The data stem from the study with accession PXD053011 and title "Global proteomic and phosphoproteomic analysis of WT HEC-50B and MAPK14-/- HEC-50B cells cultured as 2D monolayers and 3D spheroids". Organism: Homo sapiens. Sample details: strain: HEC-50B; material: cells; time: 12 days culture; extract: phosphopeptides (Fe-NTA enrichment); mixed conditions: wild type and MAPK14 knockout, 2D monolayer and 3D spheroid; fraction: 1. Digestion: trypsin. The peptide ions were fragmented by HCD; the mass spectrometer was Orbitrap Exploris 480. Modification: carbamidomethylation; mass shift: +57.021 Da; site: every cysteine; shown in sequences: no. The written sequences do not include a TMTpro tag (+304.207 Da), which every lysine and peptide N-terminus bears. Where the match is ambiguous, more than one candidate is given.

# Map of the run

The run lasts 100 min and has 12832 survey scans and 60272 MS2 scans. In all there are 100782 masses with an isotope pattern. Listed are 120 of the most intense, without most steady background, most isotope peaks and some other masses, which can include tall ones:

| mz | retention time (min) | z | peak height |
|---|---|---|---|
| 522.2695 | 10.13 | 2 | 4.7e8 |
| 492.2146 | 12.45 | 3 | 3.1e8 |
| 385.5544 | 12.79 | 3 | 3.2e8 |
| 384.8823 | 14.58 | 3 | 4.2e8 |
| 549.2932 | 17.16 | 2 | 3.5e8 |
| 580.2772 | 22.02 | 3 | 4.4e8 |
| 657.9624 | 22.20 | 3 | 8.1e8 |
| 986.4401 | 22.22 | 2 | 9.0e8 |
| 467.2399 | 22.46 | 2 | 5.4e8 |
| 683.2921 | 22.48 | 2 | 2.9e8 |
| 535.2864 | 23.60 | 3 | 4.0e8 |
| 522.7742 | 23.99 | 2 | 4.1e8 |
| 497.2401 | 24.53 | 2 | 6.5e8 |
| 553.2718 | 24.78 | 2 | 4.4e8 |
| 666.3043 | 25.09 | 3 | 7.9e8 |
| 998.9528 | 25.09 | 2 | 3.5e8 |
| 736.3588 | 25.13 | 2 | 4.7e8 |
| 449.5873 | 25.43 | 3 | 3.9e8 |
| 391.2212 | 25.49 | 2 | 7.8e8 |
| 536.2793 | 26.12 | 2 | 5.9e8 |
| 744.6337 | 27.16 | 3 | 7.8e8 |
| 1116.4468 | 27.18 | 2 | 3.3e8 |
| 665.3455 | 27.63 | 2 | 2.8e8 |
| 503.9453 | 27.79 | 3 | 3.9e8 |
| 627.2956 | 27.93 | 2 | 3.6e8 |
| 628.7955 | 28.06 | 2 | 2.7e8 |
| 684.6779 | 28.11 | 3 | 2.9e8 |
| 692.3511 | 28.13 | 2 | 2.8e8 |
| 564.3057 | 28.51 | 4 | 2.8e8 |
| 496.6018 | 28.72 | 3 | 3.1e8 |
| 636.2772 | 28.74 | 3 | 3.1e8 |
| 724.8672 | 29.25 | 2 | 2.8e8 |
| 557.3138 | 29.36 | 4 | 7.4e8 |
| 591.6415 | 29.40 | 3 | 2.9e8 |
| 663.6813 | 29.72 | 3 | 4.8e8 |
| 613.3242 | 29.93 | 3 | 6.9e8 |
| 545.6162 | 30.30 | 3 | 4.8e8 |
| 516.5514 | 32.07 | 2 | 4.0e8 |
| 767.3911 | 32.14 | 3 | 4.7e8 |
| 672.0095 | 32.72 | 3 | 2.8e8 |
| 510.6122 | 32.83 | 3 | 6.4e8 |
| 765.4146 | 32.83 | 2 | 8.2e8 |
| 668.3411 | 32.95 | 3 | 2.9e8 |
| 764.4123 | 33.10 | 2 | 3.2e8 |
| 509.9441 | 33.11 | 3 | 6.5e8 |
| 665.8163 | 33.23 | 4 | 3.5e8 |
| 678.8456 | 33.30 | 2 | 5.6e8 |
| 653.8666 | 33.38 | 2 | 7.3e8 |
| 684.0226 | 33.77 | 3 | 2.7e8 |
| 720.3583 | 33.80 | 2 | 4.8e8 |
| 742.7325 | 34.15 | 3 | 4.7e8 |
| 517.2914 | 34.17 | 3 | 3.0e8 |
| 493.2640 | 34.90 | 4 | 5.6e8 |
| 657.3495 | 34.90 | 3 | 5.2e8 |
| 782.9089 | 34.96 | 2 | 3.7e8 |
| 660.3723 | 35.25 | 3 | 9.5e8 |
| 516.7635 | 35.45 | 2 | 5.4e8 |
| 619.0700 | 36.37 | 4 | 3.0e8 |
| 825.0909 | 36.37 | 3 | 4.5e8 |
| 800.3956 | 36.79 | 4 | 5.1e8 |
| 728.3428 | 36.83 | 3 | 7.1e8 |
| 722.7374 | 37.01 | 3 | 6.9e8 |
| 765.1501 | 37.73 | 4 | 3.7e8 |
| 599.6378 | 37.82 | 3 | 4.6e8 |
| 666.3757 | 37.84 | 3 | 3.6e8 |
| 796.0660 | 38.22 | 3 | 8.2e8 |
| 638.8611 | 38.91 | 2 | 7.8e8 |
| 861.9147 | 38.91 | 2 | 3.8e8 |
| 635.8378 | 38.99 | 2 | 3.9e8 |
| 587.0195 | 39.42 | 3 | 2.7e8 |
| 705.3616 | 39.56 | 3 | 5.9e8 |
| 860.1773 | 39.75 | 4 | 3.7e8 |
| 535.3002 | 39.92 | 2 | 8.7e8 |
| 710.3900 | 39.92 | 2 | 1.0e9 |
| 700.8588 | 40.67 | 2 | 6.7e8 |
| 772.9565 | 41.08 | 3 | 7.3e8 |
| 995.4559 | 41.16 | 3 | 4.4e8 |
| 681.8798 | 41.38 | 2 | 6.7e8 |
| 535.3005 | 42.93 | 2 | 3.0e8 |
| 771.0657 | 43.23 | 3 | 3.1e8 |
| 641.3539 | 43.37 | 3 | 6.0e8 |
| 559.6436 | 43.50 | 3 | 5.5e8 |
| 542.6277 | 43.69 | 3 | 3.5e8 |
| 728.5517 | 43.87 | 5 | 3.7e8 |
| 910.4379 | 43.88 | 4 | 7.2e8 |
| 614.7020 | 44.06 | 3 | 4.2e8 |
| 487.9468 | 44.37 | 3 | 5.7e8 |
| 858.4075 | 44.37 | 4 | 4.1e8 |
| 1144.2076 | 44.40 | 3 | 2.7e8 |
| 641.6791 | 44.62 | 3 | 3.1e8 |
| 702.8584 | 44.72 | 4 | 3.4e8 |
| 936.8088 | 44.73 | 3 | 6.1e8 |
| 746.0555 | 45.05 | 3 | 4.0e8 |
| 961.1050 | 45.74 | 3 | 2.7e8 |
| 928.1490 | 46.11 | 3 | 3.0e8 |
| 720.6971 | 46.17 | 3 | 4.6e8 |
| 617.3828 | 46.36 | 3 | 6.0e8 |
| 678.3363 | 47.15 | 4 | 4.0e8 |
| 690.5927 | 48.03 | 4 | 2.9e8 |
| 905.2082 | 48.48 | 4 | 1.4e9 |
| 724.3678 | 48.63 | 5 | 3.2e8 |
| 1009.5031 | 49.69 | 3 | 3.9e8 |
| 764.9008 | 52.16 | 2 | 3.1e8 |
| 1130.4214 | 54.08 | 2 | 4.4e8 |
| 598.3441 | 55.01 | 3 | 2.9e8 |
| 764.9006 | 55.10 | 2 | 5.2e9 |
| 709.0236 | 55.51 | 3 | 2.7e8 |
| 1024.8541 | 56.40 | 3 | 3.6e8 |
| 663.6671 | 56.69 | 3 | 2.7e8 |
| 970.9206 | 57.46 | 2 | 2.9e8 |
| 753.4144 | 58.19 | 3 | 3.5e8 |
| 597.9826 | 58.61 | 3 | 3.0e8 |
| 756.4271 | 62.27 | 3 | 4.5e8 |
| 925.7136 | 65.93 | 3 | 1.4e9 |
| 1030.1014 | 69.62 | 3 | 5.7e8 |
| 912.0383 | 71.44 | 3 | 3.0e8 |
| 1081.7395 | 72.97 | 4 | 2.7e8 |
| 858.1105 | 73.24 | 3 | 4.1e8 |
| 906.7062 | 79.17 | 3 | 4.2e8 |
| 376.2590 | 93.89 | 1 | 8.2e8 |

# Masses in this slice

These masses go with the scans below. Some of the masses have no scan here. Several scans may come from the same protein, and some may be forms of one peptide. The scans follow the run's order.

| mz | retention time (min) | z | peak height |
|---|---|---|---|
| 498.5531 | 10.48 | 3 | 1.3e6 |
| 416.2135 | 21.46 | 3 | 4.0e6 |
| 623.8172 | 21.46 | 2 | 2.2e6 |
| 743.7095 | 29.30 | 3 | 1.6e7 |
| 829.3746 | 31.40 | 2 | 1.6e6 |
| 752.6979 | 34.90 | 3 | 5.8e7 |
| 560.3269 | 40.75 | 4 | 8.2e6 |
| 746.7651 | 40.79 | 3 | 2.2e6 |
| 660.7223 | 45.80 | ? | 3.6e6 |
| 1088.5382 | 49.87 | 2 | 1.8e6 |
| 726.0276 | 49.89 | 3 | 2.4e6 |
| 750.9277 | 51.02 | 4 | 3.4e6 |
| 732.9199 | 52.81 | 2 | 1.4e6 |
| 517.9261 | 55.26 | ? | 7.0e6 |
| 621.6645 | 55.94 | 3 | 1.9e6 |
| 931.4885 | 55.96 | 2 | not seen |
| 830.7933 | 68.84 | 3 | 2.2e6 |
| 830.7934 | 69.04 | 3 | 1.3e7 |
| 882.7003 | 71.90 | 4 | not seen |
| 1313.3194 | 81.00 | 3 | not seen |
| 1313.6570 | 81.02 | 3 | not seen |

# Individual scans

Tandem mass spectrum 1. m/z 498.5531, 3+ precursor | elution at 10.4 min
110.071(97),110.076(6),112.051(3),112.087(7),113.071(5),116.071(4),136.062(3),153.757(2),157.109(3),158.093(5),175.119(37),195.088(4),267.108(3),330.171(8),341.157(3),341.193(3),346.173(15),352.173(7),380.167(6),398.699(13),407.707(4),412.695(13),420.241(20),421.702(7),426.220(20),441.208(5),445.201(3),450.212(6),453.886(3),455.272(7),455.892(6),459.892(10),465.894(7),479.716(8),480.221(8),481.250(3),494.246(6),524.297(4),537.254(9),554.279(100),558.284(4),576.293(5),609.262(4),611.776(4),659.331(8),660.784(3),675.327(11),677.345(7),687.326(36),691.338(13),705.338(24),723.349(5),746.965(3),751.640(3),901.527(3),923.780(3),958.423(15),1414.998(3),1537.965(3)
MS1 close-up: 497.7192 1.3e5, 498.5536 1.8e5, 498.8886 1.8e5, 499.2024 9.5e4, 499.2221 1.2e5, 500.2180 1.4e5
Annotated peaks: y1 +R (175.12) | y4 +GGH (426.22) | y6 +GA (554.28) | y7 +H (691.34) | y7 2+ (346.17) | b1 +D (420.24) | y1-H2O (157.11) | y1-NH3 (158.09) | y3-NH3 (352.17) | y6-NH3 (537.25) | y9-H3PO4 2+ (445.20) | b3-H3PO4 (576.29) | b4-H3PO4 (705.34) | b5-H3PO4 2+ (421.70) | b6-H3PO4 2+ (450.21) | p-H3PO4 3+ (465.89) | internal-HG (195.09) | internal-EH (267.11) | H immonium (110.07) | R-NH3 immonium (112.09)
Possible peptides: {"DSS(+79.97)EHGAGGHR": "85%", "DS(+79.97)SEHGAGGHR": "10%"}
Source protein: Segment polarity protein dishevelled homolog DVL-2 (DVL2, O14641)

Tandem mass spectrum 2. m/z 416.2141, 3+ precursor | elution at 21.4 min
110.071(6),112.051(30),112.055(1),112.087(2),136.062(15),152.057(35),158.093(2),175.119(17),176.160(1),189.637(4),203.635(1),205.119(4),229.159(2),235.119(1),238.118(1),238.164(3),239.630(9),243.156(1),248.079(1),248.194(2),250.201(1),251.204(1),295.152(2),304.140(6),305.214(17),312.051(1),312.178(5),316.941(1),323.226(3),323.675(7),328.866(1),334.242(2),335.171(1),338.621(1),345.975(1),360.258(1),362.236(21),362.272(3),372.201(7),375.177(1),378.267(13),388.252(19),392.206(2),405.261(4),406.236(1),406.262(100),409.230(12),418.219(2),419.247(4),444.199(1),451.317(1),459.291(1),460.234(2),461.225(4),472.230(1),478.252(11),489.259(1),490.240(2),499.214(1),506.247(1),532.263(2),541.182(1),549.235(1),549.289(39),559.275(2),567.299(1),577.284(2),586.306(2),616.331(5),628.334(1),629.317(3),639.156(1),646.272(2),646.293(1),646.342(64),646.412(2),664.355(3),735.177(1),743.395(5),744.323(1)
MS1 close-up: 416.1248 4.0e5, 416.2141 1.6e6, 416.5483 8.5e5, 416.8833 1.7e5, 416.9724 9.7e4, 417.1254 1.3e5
Annotated peaks: y1 +R (175.12) | y2 +H (312.18) | y3 +P (409.23) | y3 2+ (205.12) | y6 +PAS(+79.97) (744.32) | b1 +T (406.26) | y1-NH3 (158.09) | y2-NH3 (295.15) | y3-NH3 (392.21) | y4-H3PO4 (478.25) | y4-H3PO4 2+ (239.63) | y5-H3PO4 (549.29) | y6-H3PO4 (646.34) | y6-H3PO4 2+ (323.68) | y7-H3PO4 (743.40) | y7-H3PO4 2+ (372.20) | a1 (378.27) | internal-PH (235.12) | H immonium (110.07) | R-NH3 immonium (112.09) | intact tag (305.21)
Possible peptides: {"TPPAS(+79.97)PHR": "99%"}
Source protein: Sickle tail protein homolog (KIAA1217, Q5T5P2)

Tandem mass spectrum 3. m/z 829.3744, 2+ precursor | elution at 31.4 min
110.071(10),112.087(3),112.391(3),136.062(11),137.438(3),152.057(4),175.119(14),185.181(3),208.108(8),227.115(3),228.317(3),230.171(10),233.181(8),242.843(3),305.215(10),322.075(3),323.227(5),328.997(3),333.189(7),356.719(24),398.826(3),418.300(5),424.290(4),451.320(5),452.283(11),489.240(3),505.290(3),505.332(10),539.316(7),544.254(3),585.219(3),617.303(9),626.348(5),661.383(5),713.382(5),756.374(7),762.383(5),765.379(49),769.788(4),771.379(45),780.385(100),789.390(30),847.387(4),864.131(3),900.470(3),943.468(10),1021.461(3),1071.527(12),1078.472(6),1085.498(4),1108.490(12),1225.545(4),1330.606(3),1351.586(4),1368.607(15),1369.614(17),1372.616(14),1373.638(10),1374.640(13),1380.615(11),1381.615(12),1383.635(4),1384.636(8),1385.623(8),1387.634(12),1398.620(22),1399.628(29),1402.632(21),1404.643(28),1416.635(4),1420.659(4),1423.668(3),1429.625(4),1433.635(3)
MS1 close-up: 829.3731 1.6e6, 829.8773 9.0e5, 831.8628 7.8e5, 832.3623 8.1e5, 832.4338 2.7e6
Annotated peaks: y1 +R (175.12) | y3 +AS (333.19) | b1 +F (452.28) | b2 +S (539.32) | b3 +S (626.35) | b4 +S (713.38) | b6 +TE (943.47) | b7 +Q (1071.53) | y5-H3PO4 (489.24) | y6-H3PO4 (617.30) | y8-H3PO4 (847.39) | y10-H3PO4 (1021.46) | y11-H3PO4 (1108.49) | a1 (424.29) | p-H3PO4 2+ (780.39) | R-NH3 immonium (112.09) | intact tag (305.22)
Possible peptides: {"FSSSTEQSS(+79.97)ASR": "70%", "FSSSTEQS(+79.97)SASR": "25%"}
Source protein: Segment polarity protein dishevelled homolog DVL-2 (DVL2, O14641) (or a close relative)

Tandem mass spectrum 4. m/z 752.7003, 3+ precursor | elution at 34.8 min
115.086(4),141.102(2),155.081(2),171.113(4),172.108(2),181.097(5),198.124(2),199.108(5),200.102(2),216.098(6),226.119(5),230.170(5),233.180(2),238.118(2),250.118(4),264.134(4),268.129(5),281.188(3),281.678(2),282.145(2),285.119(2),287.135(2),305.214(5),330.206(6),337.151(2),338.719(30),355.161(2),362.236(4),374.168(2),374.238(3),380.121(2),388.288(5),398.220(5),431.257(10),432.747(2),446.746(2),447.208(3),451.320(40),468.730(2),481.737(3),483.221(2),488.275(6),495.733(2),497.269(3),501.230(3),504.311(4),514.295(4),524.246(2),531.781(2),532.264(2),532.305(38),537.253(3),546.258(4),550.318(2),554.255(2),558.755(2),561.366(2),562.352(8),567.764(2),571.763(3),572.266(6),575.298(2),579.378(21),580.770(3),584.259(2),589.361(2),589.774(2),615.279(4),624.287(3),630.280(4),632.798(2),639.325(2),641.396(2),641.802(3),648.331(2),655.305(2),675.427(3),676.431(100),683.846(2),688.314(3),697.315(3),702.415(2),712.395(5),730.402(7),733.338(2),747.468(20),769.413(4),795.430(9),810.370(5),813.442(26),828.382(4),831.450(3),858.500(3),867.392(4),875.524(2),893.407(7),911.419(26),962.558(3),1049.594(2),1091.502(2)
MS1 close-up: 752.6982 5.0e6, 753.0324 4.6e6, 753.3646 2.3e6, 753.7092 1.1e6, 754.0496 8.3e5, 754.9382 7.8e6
Annotated peaks: y1 +K (451.32) | y2 +Q (579.38) | y4 +PA (747.47) | y4 2+ (374.24) | y6 2+ +GG (431.26) | b1 +G (362.24) | b3 +VT (562.35) | y2-H2O (561.37) | y2-NH3 2+ (281.68) | intact tag (305.21)
Possible peptides: {"GVTMVS(+79.97)PST(+79.97)AGGPAQK": "25%", "GVTMVS(+79.97)PS(+79.97)TAGGPAQK": "20%"}
Source protein: E3 ubiquitin-protein ligase SH3RF1 (SH3RF1, Q7Z6J0), if the peptide is right

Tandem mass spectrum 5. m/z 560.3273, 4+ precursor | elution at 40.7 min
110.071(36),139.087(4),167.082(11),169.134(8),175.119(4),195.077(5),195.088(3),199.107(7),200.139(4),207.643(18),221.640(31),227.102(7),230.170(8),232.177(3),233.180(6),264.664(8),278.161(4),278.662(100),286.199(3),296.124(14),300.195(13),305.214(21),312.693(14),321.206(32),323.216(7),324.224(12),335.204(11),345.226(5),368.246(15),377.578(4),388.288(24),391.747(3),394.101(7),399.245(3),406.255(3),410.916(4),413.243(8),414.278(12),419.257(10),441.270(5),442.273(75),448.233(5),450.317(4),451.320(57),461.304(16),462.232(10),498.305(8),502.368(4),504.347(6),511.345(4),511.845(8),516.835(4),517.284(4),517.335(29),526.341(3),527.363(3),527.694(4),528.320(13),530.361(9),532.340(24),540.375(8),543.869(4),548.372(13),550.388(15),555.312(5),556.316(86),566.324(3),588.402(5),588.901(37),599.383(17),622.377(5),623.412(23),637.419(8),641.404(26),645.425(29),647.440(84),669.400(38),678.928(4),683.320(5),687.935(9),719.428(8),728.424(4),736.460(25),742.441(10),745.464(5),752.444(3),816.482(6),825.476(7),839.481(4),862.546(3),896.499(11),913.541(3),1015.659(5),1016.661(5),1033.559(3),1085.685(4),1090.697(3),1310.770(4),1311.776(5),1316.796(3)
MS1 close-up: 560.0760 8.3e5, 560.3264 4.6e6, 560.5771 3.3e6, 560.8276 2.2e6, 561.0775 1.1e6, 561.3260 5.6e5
Annotated peaks: y1 +R (175.12) | y5 (622.38) | y6 +P (719.43) | y7 +P (816.48) | y8 +P (913.54) | b3 +LGG (532.34) | b5 2+ +KS(+79.97) (566.32) | b5-H3PO4 2+ (517.34) | a3 (504.35) | intact tag (305.21)
Possible peptides: {"LGGKS(+79.97)PPPPPPPPRR": "90%"}
Source protein: Sickle tail protein homolog (KIAA1217, Q5T5P2)

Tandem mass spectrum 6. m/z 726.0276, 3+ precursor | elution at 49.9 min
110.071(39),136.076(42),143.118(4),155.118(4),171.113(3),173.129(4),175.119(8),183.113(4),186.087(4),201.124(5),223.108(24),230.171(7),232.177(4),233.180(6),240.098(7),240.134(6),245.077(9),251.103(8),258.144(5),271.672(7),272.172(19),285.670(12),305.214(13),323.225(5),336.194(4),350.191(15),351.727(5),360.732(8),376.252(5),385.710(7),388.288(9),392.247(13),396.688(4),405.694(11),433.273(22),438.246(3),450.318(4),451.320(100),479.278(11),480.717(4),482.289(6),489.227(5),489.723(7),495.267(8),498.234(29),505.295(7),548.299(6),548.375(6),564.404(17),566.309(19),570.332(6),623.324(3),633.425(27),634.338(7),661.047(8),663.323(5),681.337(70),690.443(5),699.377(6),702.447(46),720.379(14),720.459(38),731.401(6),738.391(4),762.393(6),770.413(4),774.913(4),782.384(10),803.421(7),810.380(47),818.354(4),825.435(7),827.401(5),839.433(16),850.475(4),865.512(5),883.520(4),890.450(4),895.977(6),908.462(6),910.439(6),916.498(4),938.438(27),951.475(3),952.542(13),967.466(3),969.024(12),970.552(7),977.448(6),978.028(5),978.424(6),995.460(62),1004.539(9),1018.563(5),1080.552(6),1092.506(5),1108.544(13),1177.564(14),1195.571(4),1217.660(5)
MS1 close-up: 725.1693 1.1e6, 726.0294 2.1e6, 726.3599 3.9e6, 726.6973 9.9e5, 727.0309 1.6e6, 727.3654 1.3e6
Annotated peaks: y1 +K (451.32) | y2 +L (564.40) | y3 +S(+79.97) (731.40) | b1 +S (392.25) | b2 +S (479.28) | b3 +S (566.31) | b4 +D (681.34) | b5 +E (810.38) | b6 +Q (938.44) | b7 +G (995.46) | b8 +L (1108.54) | b9 +S (1195.57) | y3-H3PO4 (633.43) | y4-H3PO4 (720.46) | y4-H3PO4 2+ (360.73) | y5-H3PO4 (883.52) | y6-H3PO4 (970.55) | y10-H3PO4 2+ (699.38) | b3-H2O (548.30) | b4-H2O (663.32) | b7-H2O (977.45) | b7-NH3 (978.42) | b9-H2O (1177.56) | a5 (782.38) | a6 (910.44) | a7 (967.47) | a8 (1080.55) | internal-GL-CO (143.12) | internal-GL (171.11) | internal-LS-CO (173.13) | internal-LS-H2O (183.11) | internal-QG (186.09) | internal-LS (201.12) | internal-SY-CO (223.11) | internal-GLS-H2O (240.13) | internal-DE (245.08) | internal-SY (251.10) | internal-GLS (258.14) | Y immonium (136.08) | intact tag (305.21)
Possible peptides: {"SSSDEQGLSYSS(+79.97)LK": "99%"}
Source protein: Interleukin-1 receptor accessory protein (IL1RAP, Q9NPH3)

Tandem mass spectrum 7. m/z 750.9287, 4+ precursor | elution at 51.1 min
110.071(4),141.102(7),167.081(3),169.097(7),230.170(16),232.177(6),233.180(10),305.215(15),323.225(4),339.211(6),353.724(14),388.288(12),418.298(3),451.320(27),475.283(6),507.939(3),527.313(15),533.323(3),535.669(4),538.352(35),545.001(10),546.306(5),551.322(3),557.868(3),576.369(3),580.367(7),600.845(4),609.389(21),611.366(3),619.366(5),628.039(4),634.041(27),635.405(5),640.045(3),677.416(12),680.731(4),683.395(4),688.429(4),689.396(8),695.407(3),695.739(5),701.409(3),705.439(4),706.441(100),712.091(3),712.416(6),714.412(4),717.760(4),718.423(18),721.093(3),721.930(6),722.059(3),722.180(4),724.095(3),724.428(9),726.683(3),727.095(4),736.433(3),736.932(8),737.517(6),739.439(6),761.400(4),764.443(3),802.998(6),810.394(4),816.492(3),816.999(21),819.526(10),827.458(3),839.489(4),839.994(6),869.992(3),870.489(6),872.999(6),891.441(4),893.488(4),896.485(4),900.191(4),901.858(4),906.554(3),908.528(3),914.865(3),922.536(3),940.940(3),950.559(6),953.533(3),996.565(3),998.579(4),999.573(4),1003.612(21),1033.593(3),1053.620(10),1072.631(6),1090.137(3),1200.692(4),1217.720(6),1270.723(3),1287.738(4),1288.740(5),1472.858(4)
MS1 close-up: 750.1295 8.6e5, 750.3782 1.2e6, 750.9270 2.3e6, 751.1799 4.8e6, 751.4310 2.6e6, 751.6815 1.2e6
Annotated peaks: y1 +K (451.32) | y2 +S (538.35) | y3 +A (609.39) | y4 +P (706.44) | y4 2+ (353.72) | y5 +L (819.53) | y6 +S (906.55) | y7 +P (1003.61) | b1 +K (737.52) | b5 (1053.62) | b5 2+ (527.31) | b6 +F (1200.69) | b6 2+ (600.85) | b7 2+ +K (817.00) | b7 3+ (545.00) | y4-H2O (688.43) | y8-H3PO4 (1072.63) | y10-H3PO4 (1270.72) | b10-H3PO4 2+ (950.56) | internal-PA-CO (141.10) | internal-PA (169.10) | internal-DFK (695.41) | intact tag (305.22)
Possible peptides: {"KSGGDFKPTS(+79.97)PSLPASK": "95%"}
Source protein: Sickle tail protein homolog (KIAA1217, Q5T5P2)

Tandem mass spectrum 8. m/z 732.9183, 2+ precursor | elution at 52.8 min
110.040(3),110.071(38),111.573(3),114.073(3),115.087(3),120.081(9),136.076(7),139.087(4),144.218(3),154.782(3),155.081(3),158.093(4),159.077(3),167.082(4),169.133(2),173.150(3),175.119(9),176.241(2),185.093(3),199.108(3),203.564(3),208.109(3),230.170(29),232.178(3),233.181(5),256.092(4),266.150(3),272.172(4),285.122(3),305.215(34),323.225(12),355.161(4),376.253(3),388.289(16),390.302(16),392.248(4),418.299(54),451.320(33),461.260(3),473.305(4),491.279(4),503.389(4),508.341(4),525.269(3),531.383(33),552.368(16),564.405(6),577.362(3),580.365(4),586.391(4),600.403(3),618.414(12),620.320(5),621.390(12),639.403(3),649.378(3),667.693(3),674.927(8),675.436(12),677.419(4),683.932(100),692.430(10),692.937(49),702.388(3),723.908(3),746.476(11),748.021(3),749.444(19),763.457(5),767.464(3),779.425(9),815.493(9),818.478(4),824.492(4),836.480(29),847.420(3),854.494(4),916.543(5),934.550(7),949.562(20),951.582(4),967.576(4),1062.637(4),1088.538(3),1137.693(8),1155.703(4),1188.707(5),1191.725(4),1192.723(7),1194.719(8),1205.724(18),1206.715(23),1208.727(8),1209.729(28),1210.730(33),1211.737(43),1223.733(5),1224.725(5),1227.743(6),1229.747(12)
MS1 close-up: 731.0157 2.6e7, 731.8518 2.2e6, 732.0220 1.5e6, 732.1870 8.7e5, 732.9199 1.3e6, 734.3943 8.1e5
Annotated peaks: y1 +K (451.32) | y2 +T (552.37) | y5 +GAS(+79.97) (847.42) | b1 +L (418.30) | b2 +L (531.38) | b3 +S (618.41) | b4 +G (675.44) | b5 +A (746.48) | y3-H3PO4 (621.39) | y4-H3PO4 (692.43) | y5-H3PO4 (749.44) | y6-H3PO4 (836.48) | y7-H3PO4 (949.56) | b3-H2O (600.40) | b6-H3PO4 (815.49) | b7-H3PO4 (916.54) | a1 (390.30) | a2 (503.39) | p-H3PO4 2+ (683.93) | p-H2O 2+ (723.91) | intact tag (305.22)
Possible peptides: {"LLSGAS(+79.97)TK": "99%"}
Source protein: E3 ubiquitin-protein ligase SH3RF1 (SH3RF1, Q7Z6J0)

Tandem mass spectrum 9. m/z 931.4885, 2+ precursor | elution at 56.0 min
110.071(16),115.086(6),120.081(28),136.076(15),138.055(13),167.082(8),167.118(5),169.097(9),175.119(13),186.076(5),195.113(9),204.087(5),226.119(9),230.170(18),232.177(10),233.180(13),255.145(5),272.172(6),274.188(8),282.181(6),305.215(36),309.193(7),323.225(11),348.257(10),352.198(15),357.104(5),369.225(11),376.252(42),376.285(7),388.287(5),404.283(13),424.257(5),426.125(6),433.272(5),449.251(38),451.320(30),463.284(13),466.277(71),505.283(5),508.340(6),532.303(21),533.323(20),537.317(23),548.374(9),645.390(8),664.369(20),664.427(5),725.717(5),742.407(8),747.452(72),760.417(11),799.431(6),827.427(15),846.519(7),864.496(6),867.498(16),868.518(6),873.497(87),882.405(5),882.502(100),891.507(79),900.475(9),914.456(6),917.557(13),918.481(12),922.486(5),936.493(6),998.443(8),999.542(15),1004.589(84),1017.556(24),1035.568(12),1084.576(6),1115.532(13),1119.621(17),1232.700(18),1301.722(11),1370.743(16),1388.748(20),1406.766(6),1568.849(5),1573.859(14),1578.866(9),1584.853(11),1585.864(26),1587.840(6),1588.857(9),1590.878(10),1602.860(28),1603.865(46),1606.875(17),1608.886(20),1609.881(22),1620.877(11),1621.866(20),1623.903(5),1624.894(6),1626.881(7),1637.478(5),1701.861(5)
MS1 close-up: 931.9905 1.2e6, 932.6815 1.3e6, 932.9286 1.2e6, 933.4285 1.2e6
Annotated peaks: y1 +R (175.12) | y2 +P (272.17) | y3 +P (369.23) | y4 +P (466.28) | y5 +A (537.32) | y7 +PI (747.45) | y8 +V (846.52) | y9 +A (917.56) | y10 +S (1004.59) | y11 +D (1119.62) | y12 +L (1232.70) | b1 +A (376.25) | b2 +S (463.28) | b8 (1115.53) | y2-NH3 (255.15) | y3-NH3 (352.20) | y4-NH3 (449.25) | y13-H3PO4 (1301.72) | y14-H3PO4 (1388.75) | b3-H3PO4 (532.30) | b4-H3PO4 (645.39) | b5-H3PO4 (760.42) | b7-H3PO4 (918.48) | b8-H3PO4 (1017.56) | a1 (348.26) | p-H3PO4 2+ (882.50) | p-H2O 2+ (922.49) | internal-PP-CO (167.12) | internal-AP (169.10) | internal-PP (195.11) | internal-PIA (282.18) | intact tag (305.22)
Possible peptides: {"ASS(+79.97)LDSAVPIAPPPR": "99%"}
Source protein: E3 ubiquitin-protein ligase SH3RF1 (SH3RF1, Q7Z6J0)

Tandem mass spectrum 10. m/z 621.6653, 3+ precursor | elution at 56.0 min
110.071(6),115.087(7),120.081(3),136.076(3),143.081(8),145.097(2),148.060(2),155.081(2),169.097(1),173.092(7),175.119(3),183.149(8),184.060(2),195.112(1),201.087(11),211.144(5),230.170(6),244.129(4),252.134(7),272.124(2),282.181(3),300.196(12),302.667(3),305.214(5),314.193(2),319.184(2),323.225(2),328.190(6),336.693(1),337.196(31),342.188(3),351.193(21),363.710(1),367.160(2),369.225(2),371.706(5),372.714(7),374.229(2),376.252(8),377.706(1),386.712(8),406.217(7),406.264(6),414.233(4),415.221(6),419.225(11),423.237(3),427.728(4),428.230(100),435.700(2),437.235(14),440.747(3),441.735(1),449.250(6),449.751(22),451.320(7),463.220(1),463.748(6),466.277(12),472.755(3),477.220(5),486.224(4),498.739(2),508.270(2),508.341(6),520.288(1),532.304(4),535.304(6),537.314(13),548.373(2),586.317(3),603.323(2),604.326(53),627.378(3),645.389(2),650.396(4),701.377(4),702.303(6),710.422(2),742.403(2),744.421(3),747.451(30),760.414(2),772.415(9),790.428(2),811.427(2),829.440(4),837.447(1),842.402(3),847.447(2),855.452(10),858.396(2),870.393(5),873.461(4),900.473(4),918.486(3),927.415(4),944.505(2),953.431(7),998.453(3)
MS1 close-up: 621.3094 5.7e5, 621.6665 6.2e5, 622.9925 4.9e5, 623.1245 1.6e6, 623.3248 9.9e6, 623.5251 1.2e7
Annotated peaks: y1 +R (175.12) | y3 +PP (369.23) | y4 +P (466.28) | y5 +A (537.31) | y6 +I (650.40) | y7 +P (747.45) | y7 2+ (374.23) | b1 +A (376.25) | b5 (858.40) | y4-NH3 (449.25) | y5-NH3 (520.29) | b3-H3PO4 (532.30) | b4-H3PO4 (645.39) | b5-H3PO4 (760.41) | b6-H3PO4 (847.45) | b6-H2O (927.42) | b7-H3PO4 (918.49) | b7-H2O (998.45) | intact tag (305.21)
Possible peptides: {"ASS(+79.97)LDSAVPIAPPPR picked at isotope +1": "60%", "AS(+79.97)SLDSAVPIAPPPR picked at isotope +1": "35%"}
Source protein: E3 ubiquitin-protein ligase SH3RF1 (SH3RF1, Q7Z6J0)

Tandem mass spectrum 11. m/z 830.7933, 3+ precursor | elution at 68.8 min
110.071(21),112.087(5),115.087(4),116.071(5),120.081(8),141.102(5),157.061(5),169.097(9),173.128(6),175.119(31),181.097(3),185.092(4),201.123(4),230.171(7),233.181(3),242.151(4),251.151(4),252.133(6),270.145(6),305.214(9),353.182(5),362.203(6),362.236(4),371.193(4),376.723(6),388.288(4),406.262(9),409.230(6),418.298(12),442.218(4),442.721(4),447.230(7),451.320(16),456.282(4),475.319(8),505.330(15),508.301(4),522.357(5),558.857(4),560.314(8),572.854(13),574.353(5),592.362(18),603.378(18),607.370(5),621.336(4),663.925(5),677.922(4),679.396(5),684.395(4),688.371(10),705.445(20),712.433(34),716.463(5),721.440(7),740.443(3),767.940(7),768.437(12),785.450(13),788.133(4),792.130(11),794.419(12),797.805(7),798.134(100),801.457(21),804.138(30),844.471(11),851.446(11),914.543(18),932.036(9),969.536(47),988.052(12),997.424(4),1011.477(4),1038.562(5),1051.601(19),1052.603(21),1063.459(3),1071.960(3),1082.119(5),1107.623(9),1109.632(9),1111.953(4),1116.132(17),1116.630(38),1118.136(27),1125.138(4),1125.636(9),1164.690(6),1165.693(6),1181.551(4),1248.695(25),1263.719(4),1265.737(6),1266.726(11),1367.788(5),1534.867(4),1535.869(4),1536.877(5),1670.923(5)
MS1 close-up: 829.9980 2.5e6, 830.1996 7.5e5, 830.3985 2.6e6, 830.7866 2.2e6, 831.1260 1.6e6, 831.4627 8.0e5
Annotated peaks: y1 +R (175.12) | y7 (785.45) | y9 +PS (969.54) | b1 +I (418.30) | b2 +S (505.33) | b3 +S (592.36) | b4 +L (705.45) | b8 2+ (572.85) | b10 2+ +PI (677.92) | y10-H3PO4 (1038.56) | y12-H3PO4 (1248.70) | y19-H3PO4 2+ (988.05) | b3-H2O (574.35) | b11-H3PO4 2+ (712.43) | b16-H3PO4 2+ (932.04) | b19-H3PO4 2+ (1109.63) | p-H3PO4 3+ (798.13) | R-NH3 immonium (112.09) | intact tag (305.21)
Possible peptides: {"ISSLPVSRPIS(+79.97)PSPSAILER": "99%"}
Source protein: Sickle tail protein homolog (KIAA1217, Q5T5P2)

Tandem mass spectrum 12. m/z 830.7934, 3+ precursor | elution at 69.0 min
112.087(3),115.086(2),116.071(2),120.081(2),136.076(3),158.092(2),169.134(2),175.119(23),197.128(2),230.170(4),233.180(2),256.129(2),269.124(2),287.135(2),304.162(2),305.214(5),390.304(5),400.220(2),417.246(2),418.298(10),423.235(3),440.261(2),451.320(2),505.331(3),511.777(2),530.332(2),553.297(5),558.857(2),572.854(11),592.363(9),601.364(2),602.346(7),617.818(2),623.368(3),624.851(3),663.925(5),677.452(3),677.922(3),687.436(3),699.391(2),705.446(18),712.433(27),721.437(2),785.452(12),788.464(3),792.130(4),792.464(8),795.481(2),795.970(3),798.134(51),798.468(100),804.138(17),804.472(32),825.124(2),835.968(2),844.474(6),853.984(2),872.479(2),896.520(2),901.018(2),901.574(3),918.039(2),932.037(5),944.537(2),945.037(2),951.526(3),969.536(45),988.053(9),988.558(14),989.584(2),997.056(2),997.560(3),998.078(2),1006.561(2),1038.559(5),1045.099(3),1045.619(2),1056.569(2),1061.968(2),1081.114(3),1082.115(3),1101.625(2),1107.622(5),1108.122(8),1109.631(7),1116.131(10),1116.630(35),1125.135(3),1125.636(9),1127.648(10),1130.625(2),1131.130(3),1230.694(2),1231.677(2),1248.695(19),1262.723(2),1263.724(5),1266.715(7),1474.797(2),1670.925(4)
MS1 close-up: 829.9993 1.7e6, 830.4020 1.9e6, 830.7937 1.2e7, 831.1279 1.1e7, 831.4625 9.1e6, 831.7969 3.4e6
The same precursor as scan 11 and at about the same time. Recurring here: scan 11's b2, b3, b4, b8 2+, b10 2+, y1, y7 and y9.
Annotated peaks: y1 +R (175.12) | y2 +E (304.16) | y3 +L (417.25) | y4 +I (530.33) | y5 +A (601.36) | y7 +PS (785.45) | y8 +S (872.48) | y9 +P (969.54) | b1 +I (418.30) | b2 +S (505.33) | b3 +S (592.36) | b4 +L (705.45) | b6 +PV (901.57) | b8 2+ +SR (572.85) | b10 2+ +PI (677.92) | y1-NH3 (158.09) | y2-NH3 (287.14) | y3-NH3 (400.22) | y9-H2O (951.53) | y10-H3PO4 (1038.56) | y12-H3PO4 (1248.70) | y12-H3PO4 2+ (624.85) | y17-H3PO4 2+ (901.02) | y18-H3PO4 2+ (944.54) | y19-H3PO4 2+ (988.05) | b4-H2O (687.44) | b11-H3PO4 2+ (712.43) | b13-H3PO4 2+ (804.47) | b15-H3PO4 2+ (896.52) | b16-H3PO4 2+ (932.04) | a1 (390.30) | a4 (677.45) | p-H3PO4 3+ (798.13) | p-NH3 3+ (825.12) | internal-PV-CO (169.13) | internal-PV (197.13) | internal-PSA (256.13) | internal-PVSR (440.26) | internal-PSPSAI (553.30) | R-NH3 immonium (112.09) | intact tag (305.21) | p-H3PO4 3+ 13C (798.47) | y18-H3PO4 2+ 13C (945.04) | y19-H3PO4 2+ 13C (988.56)
Possible peptides: {"ISSLPVSRPIS(+79.97)PSPSAILER": "99%"}
Source protein: Sickle tail protein homolog (KIAA1217, Q5T5P2)

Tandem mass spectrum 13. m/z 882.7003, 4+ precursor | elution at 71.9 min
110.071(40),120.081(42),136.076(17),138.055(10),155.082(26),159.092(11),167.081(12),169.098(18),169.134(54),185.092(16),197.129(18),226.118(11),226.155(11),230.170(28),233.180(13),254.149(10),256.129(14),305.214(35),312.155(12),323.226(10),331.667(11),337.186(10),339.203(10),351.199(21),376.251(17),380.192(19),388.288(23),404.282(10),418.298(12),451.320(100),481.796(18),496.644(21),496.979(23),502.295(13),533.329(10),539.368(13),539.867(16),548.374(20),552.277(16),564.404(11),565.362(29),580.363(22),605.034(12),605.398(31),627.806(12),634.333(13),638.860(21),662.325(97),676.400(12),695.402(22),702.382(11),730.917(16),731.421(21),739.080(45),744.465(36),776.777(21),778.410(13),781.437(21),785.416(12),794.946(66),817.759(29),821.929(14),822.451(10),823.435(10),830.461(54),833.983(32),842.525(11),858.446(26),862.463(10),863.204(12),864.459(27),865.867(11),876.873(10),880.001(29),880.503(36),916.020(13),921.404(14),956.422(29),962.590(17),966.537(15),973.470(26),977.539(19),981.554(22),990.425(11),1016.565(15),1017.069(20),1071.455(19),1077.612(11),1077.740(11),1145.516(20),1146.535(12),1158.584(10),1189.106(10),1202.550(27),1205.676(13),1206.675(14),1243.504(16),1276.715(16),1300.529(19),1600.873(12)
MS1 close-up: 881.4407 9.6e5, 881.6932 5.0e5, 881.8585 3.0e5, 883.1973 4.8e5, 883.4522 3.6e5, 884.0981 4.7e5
Annotated peaks: y1 +K (451.32) | y3 +HR (744.47) | y5 +AF (962.59) | y5 2+ (481.80) | y6 +D (1077.61) | y7 +Q (1205.68) | y8 +A (1276.72) | y8 2+ (638.86) | y9 2+ +L (695.40) | y10 2+ +A (730.92) | y12 2+ +GA (794.95) | y13 2+ +A (830.46) | y14 2+ +V (880.00) | y17 2+ +TTA (1016.57) | b1 +A (376.25) | b6 (956.42) | b7 +D (1071.46) | b9 +GD (1243.50) | b10 +G (1300.53) | b3-H3PO4 (502.30) | b4-H3PO4 (662.33) | b6-H3PO4 (858.45) | b7-H3PO4 (973.47) | b9-H3PO4 (1145.52) | b10-H3PO4 (1202.55) | internal-GPV (254.15) | internal-PVD (312.16) | H immonium (110.07) | F immonium (120.08) | intact tag (305.21) | y10 2+ 13C (731.42) | y14 2+ 13C (880.50) | y17 2+ 13C (1017.07) | y7 13C (1206.68)
Possible peptides: {"AGS(+79.97)CPVDGDGPVTTAVAGAALAQDAFHRK": "90%"}
Source protein: E3 ubiquitin-protein ligase SH3RF1 (SH3RF1, Q7Z6J0)

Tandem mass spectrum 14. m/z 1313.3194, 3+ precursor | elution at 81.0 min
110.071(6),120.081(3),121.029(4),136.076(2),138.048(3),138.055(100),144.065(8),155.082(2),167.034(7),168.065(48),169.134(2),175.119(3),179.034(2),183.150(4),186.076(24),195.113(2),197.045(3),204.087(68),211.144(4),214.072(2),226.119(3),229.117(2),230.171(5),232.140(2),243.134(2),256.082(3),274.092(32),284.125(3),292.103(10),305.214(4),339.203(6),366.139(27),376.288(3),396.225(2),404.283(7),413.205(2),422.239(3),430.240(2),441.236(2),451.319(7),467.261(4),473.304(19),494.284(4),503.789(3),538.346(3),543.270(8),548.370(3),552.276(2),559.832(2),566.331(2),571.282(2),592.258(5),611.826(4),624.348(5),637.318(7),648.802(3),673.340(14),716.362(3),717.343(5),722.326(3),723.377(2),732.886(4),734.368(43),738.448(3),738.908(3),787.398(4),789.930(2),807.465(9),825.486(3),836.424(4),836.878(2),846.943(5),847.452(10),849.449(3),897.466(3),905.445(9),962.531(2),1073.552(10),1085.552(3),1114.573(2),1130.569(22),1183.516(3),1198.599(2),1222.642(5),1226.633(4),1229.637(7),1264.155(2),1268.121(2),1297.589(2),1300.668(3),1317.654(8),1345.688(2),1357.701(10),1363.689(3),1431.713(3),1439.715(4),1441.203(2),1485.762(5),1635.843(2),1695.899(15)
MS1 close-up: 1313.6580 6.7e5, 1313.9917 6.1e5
Annotated peaks: y1 +R (175.12) | y2 +G (232.14) | y7 (637.32) | y8 +P (734.37) | y9 +L (847.45) | y11 +PE (1073.55) | y12 +G (1130.57) | y13 +V (1229.64) | y14 +A (1300.67) | y15 +G (1357.70) | y16 +Q (1485.76) | y18 +PL (1695.90) | b1 +V (404.28) | b2 +S(+79.97) (571.28) | b5 +PPA (836.42) | y8-NH3 (717.34) | b2-H3PO4 (473.30) | b5-H3PO4 (738.45) | b6-H3PO4 (905.45) | b8-H2O (1183.52) | a1 (376.29) | internal-GPE (284.13) | internal-PLQ (339.20) | internal-PLQG (396.23) | internal-PTLE (441.24) | internal-PLQGA (467.26) | internal-PLQGAV (566.33) | H immonium (110.07) | intact tag (305.21)
Possible peptides: {"VS(+79.97)PPAS(+79.97)PTLEVELGSAELPLQGAVGPELPPGGGHGR picked at isotope +1": "85%", "VS(+79.97)PPASPT(+79.97)LEVELGSAELPLQGAVGPELPPGGGHGR picked at isotope +1": "5%"}
Source protein: E3 ubiquitin-protein ligase SH3RF1 (SH3RF1, Q7Z6J0)

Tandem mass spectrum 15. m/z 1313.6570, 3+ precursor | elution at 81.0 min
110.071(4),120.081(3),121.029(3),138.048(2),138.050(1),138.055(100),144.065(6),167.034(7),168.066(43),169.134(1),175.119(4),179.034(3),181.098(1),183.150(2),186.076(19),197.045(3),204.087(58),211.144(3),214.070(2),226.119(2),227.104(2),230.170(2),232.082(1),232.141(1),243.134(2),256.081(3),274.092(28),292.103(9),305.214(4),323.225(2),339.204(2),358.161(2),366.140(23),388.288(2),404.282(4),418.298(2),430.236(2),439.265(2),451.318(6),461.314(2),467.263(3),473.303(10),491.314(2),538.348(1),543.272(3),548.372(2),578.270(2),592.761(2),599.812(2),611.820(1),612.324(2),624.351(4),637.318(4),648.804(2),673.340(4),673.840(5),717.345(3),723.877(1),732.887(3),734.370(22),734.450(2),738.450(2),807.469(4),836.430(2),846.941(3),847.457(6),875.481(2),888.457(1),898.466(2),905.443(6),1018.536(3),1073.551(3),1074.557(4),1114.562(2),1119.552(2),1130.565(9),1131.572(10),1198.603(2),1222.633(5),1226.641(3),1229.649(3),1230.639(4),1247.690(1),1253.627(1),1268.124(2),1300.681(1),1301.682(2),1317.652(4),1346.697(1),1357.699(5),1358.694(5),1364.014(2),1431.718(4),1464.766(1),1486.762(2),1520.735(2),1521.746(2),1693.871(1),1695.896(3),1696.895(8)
Annotated peaks: y1 +R (175.12) | y2 +G (232.14) | y7 (637.32) | y8 +P (734.37) | y9 +L (847.46) | y11 +PE (1073.55) | y12 +G (1130.57) | y13 +V (1229.65) | y14 +A (1300.68) | y15 +G (1357.70) | y18 +PLQ (1695.90) | b1 +V (404.28) | b5 (836.43) | y8-NH3 (717.35) | b2-H3PO4 (473.30) | b5-H3PO4 (738.45) | b6-H3PO4 (905.44) | H immonium (110.07) | intact tag (305.21) | y11 13C (1074.56) | y12 13C (1131.57) | y14 13C (1301.68) | y15 13C (1358.69) | y18 13C (1696.90)
Possible peptides: {"VS(+79.97)PPAS(+79.97)PTLEVELGSAELPLQGAVGPELPPGGGHGR picked at isotope +2": "85%"}
Source protein: E3 ubiquitin-protein ligase SH3RF1 (SH3RF1, Q7Z6J0)

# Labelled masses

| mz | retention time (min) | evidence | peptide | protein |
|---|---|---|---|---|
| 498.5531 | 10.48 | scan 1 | DSS(+79.97)EHGAGGHR (site uncertain) | DVL2 |
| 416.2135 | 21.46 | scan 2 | TPPAS(+79.97)PHR | KIAA1217 |
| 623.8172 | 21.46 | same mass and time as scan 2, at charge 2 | TPPAS(+79.97)PHR | KIAA1217 |
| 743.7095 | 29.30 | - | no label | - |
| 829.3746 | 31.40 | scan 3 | FSSSTEQSS(+79.97)ASR (site uncertain) | DVL2 (or a close relative) |
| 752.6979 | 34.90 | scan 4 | GVTMVS(+79.97)PST(+79.97)AGGPAQK (only a guess) | SH3RF1, if the peptide is right |
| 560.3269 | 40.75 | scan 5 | LGGKS(+79.97)PPPPPPPPRR | KIAA1217 |
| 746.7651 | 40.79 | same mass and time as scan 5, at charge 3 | LGGKS(+79.97)PPPPPPPPRR | KIAA1217 |
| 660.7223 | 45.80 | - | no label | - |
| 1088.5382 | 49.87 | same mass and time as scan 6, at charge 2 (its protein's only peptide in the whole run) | SSSDEQGLSYSS(+79.97)LK | IL1RAP (rests on one peptide) |
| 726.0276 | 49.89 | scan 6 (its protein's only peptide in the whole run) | SSSDEQGLSYSS(+79.97)LK | IL1RAP (rests on one peptide) |
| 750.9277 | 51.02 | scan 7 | KSGGDFKPTS(+79.97)PSLPASK | KIAA1217 |
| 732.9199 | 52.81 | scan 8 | LLSGAS(+79.97)TK | SH3RF1 |
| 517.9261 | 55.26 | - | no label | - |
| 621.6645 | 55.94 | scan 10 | ASS(+79.97)LDSAVPIAPPPR picked at isotope +1 (site uncertain) | SH3RF1 |
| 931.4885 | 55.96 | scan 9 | ASS(+79.97)LDSAVPIAPPPR | SH3RF1 |
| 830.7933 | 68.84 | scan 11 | ISSLPVSRPIS(+79.97)PSPSAILER | KIAA1217 |
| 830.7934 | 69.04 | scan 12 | ISSLPVSRPIS(+79.97)PSPSAILER | KIAA1217 |
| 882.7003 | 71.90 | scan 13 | AGS(+79.97)CPVDGDGPVTTAVAGAALAQDAFHRK | SH3RF1 |
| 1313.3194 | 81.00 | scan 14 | VS(+79.97)PPAS(+79.97)PTLEVELGSAELPLQGAVGPELPPGGGHGR picked at isotope +1 (site uncertain) | SH3RF1 |
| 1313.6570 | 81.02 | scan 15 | VS(+79.97)PPAS(+79.97)PTLEVELGSAELPLQGAVGPELPPGGGHGR picked at isotope +2 | SH3RF1 |

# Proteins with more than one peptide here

- Scans 1 and 3: 2 peptides of Segment polarity protein dishevelled homolog DVL-2 (DVL2, O14641). These scans cover residues 168-178 and 220-231 of its 736 residues. 1 of the peptides could also come from a close relative.
- Scans 2, 5, 7, 11 and 12: 4 peptides of Sickle tail protein homolog (KIAA1217, Q5T5P2). These scans cover residues 351-370, 470-477, 1040-1054 and 1785-1801 of its 1943 residues.
- Scans 8, 9, 10, 13, 14 and 15: 4 peptides of E3 ubiquitin-protein ligase SH3RF1 (SH3RF1, Q7Z6J0). These scans cover residues 722-729 and 734-813 of its 888 residues. Scan 4 may belong here too.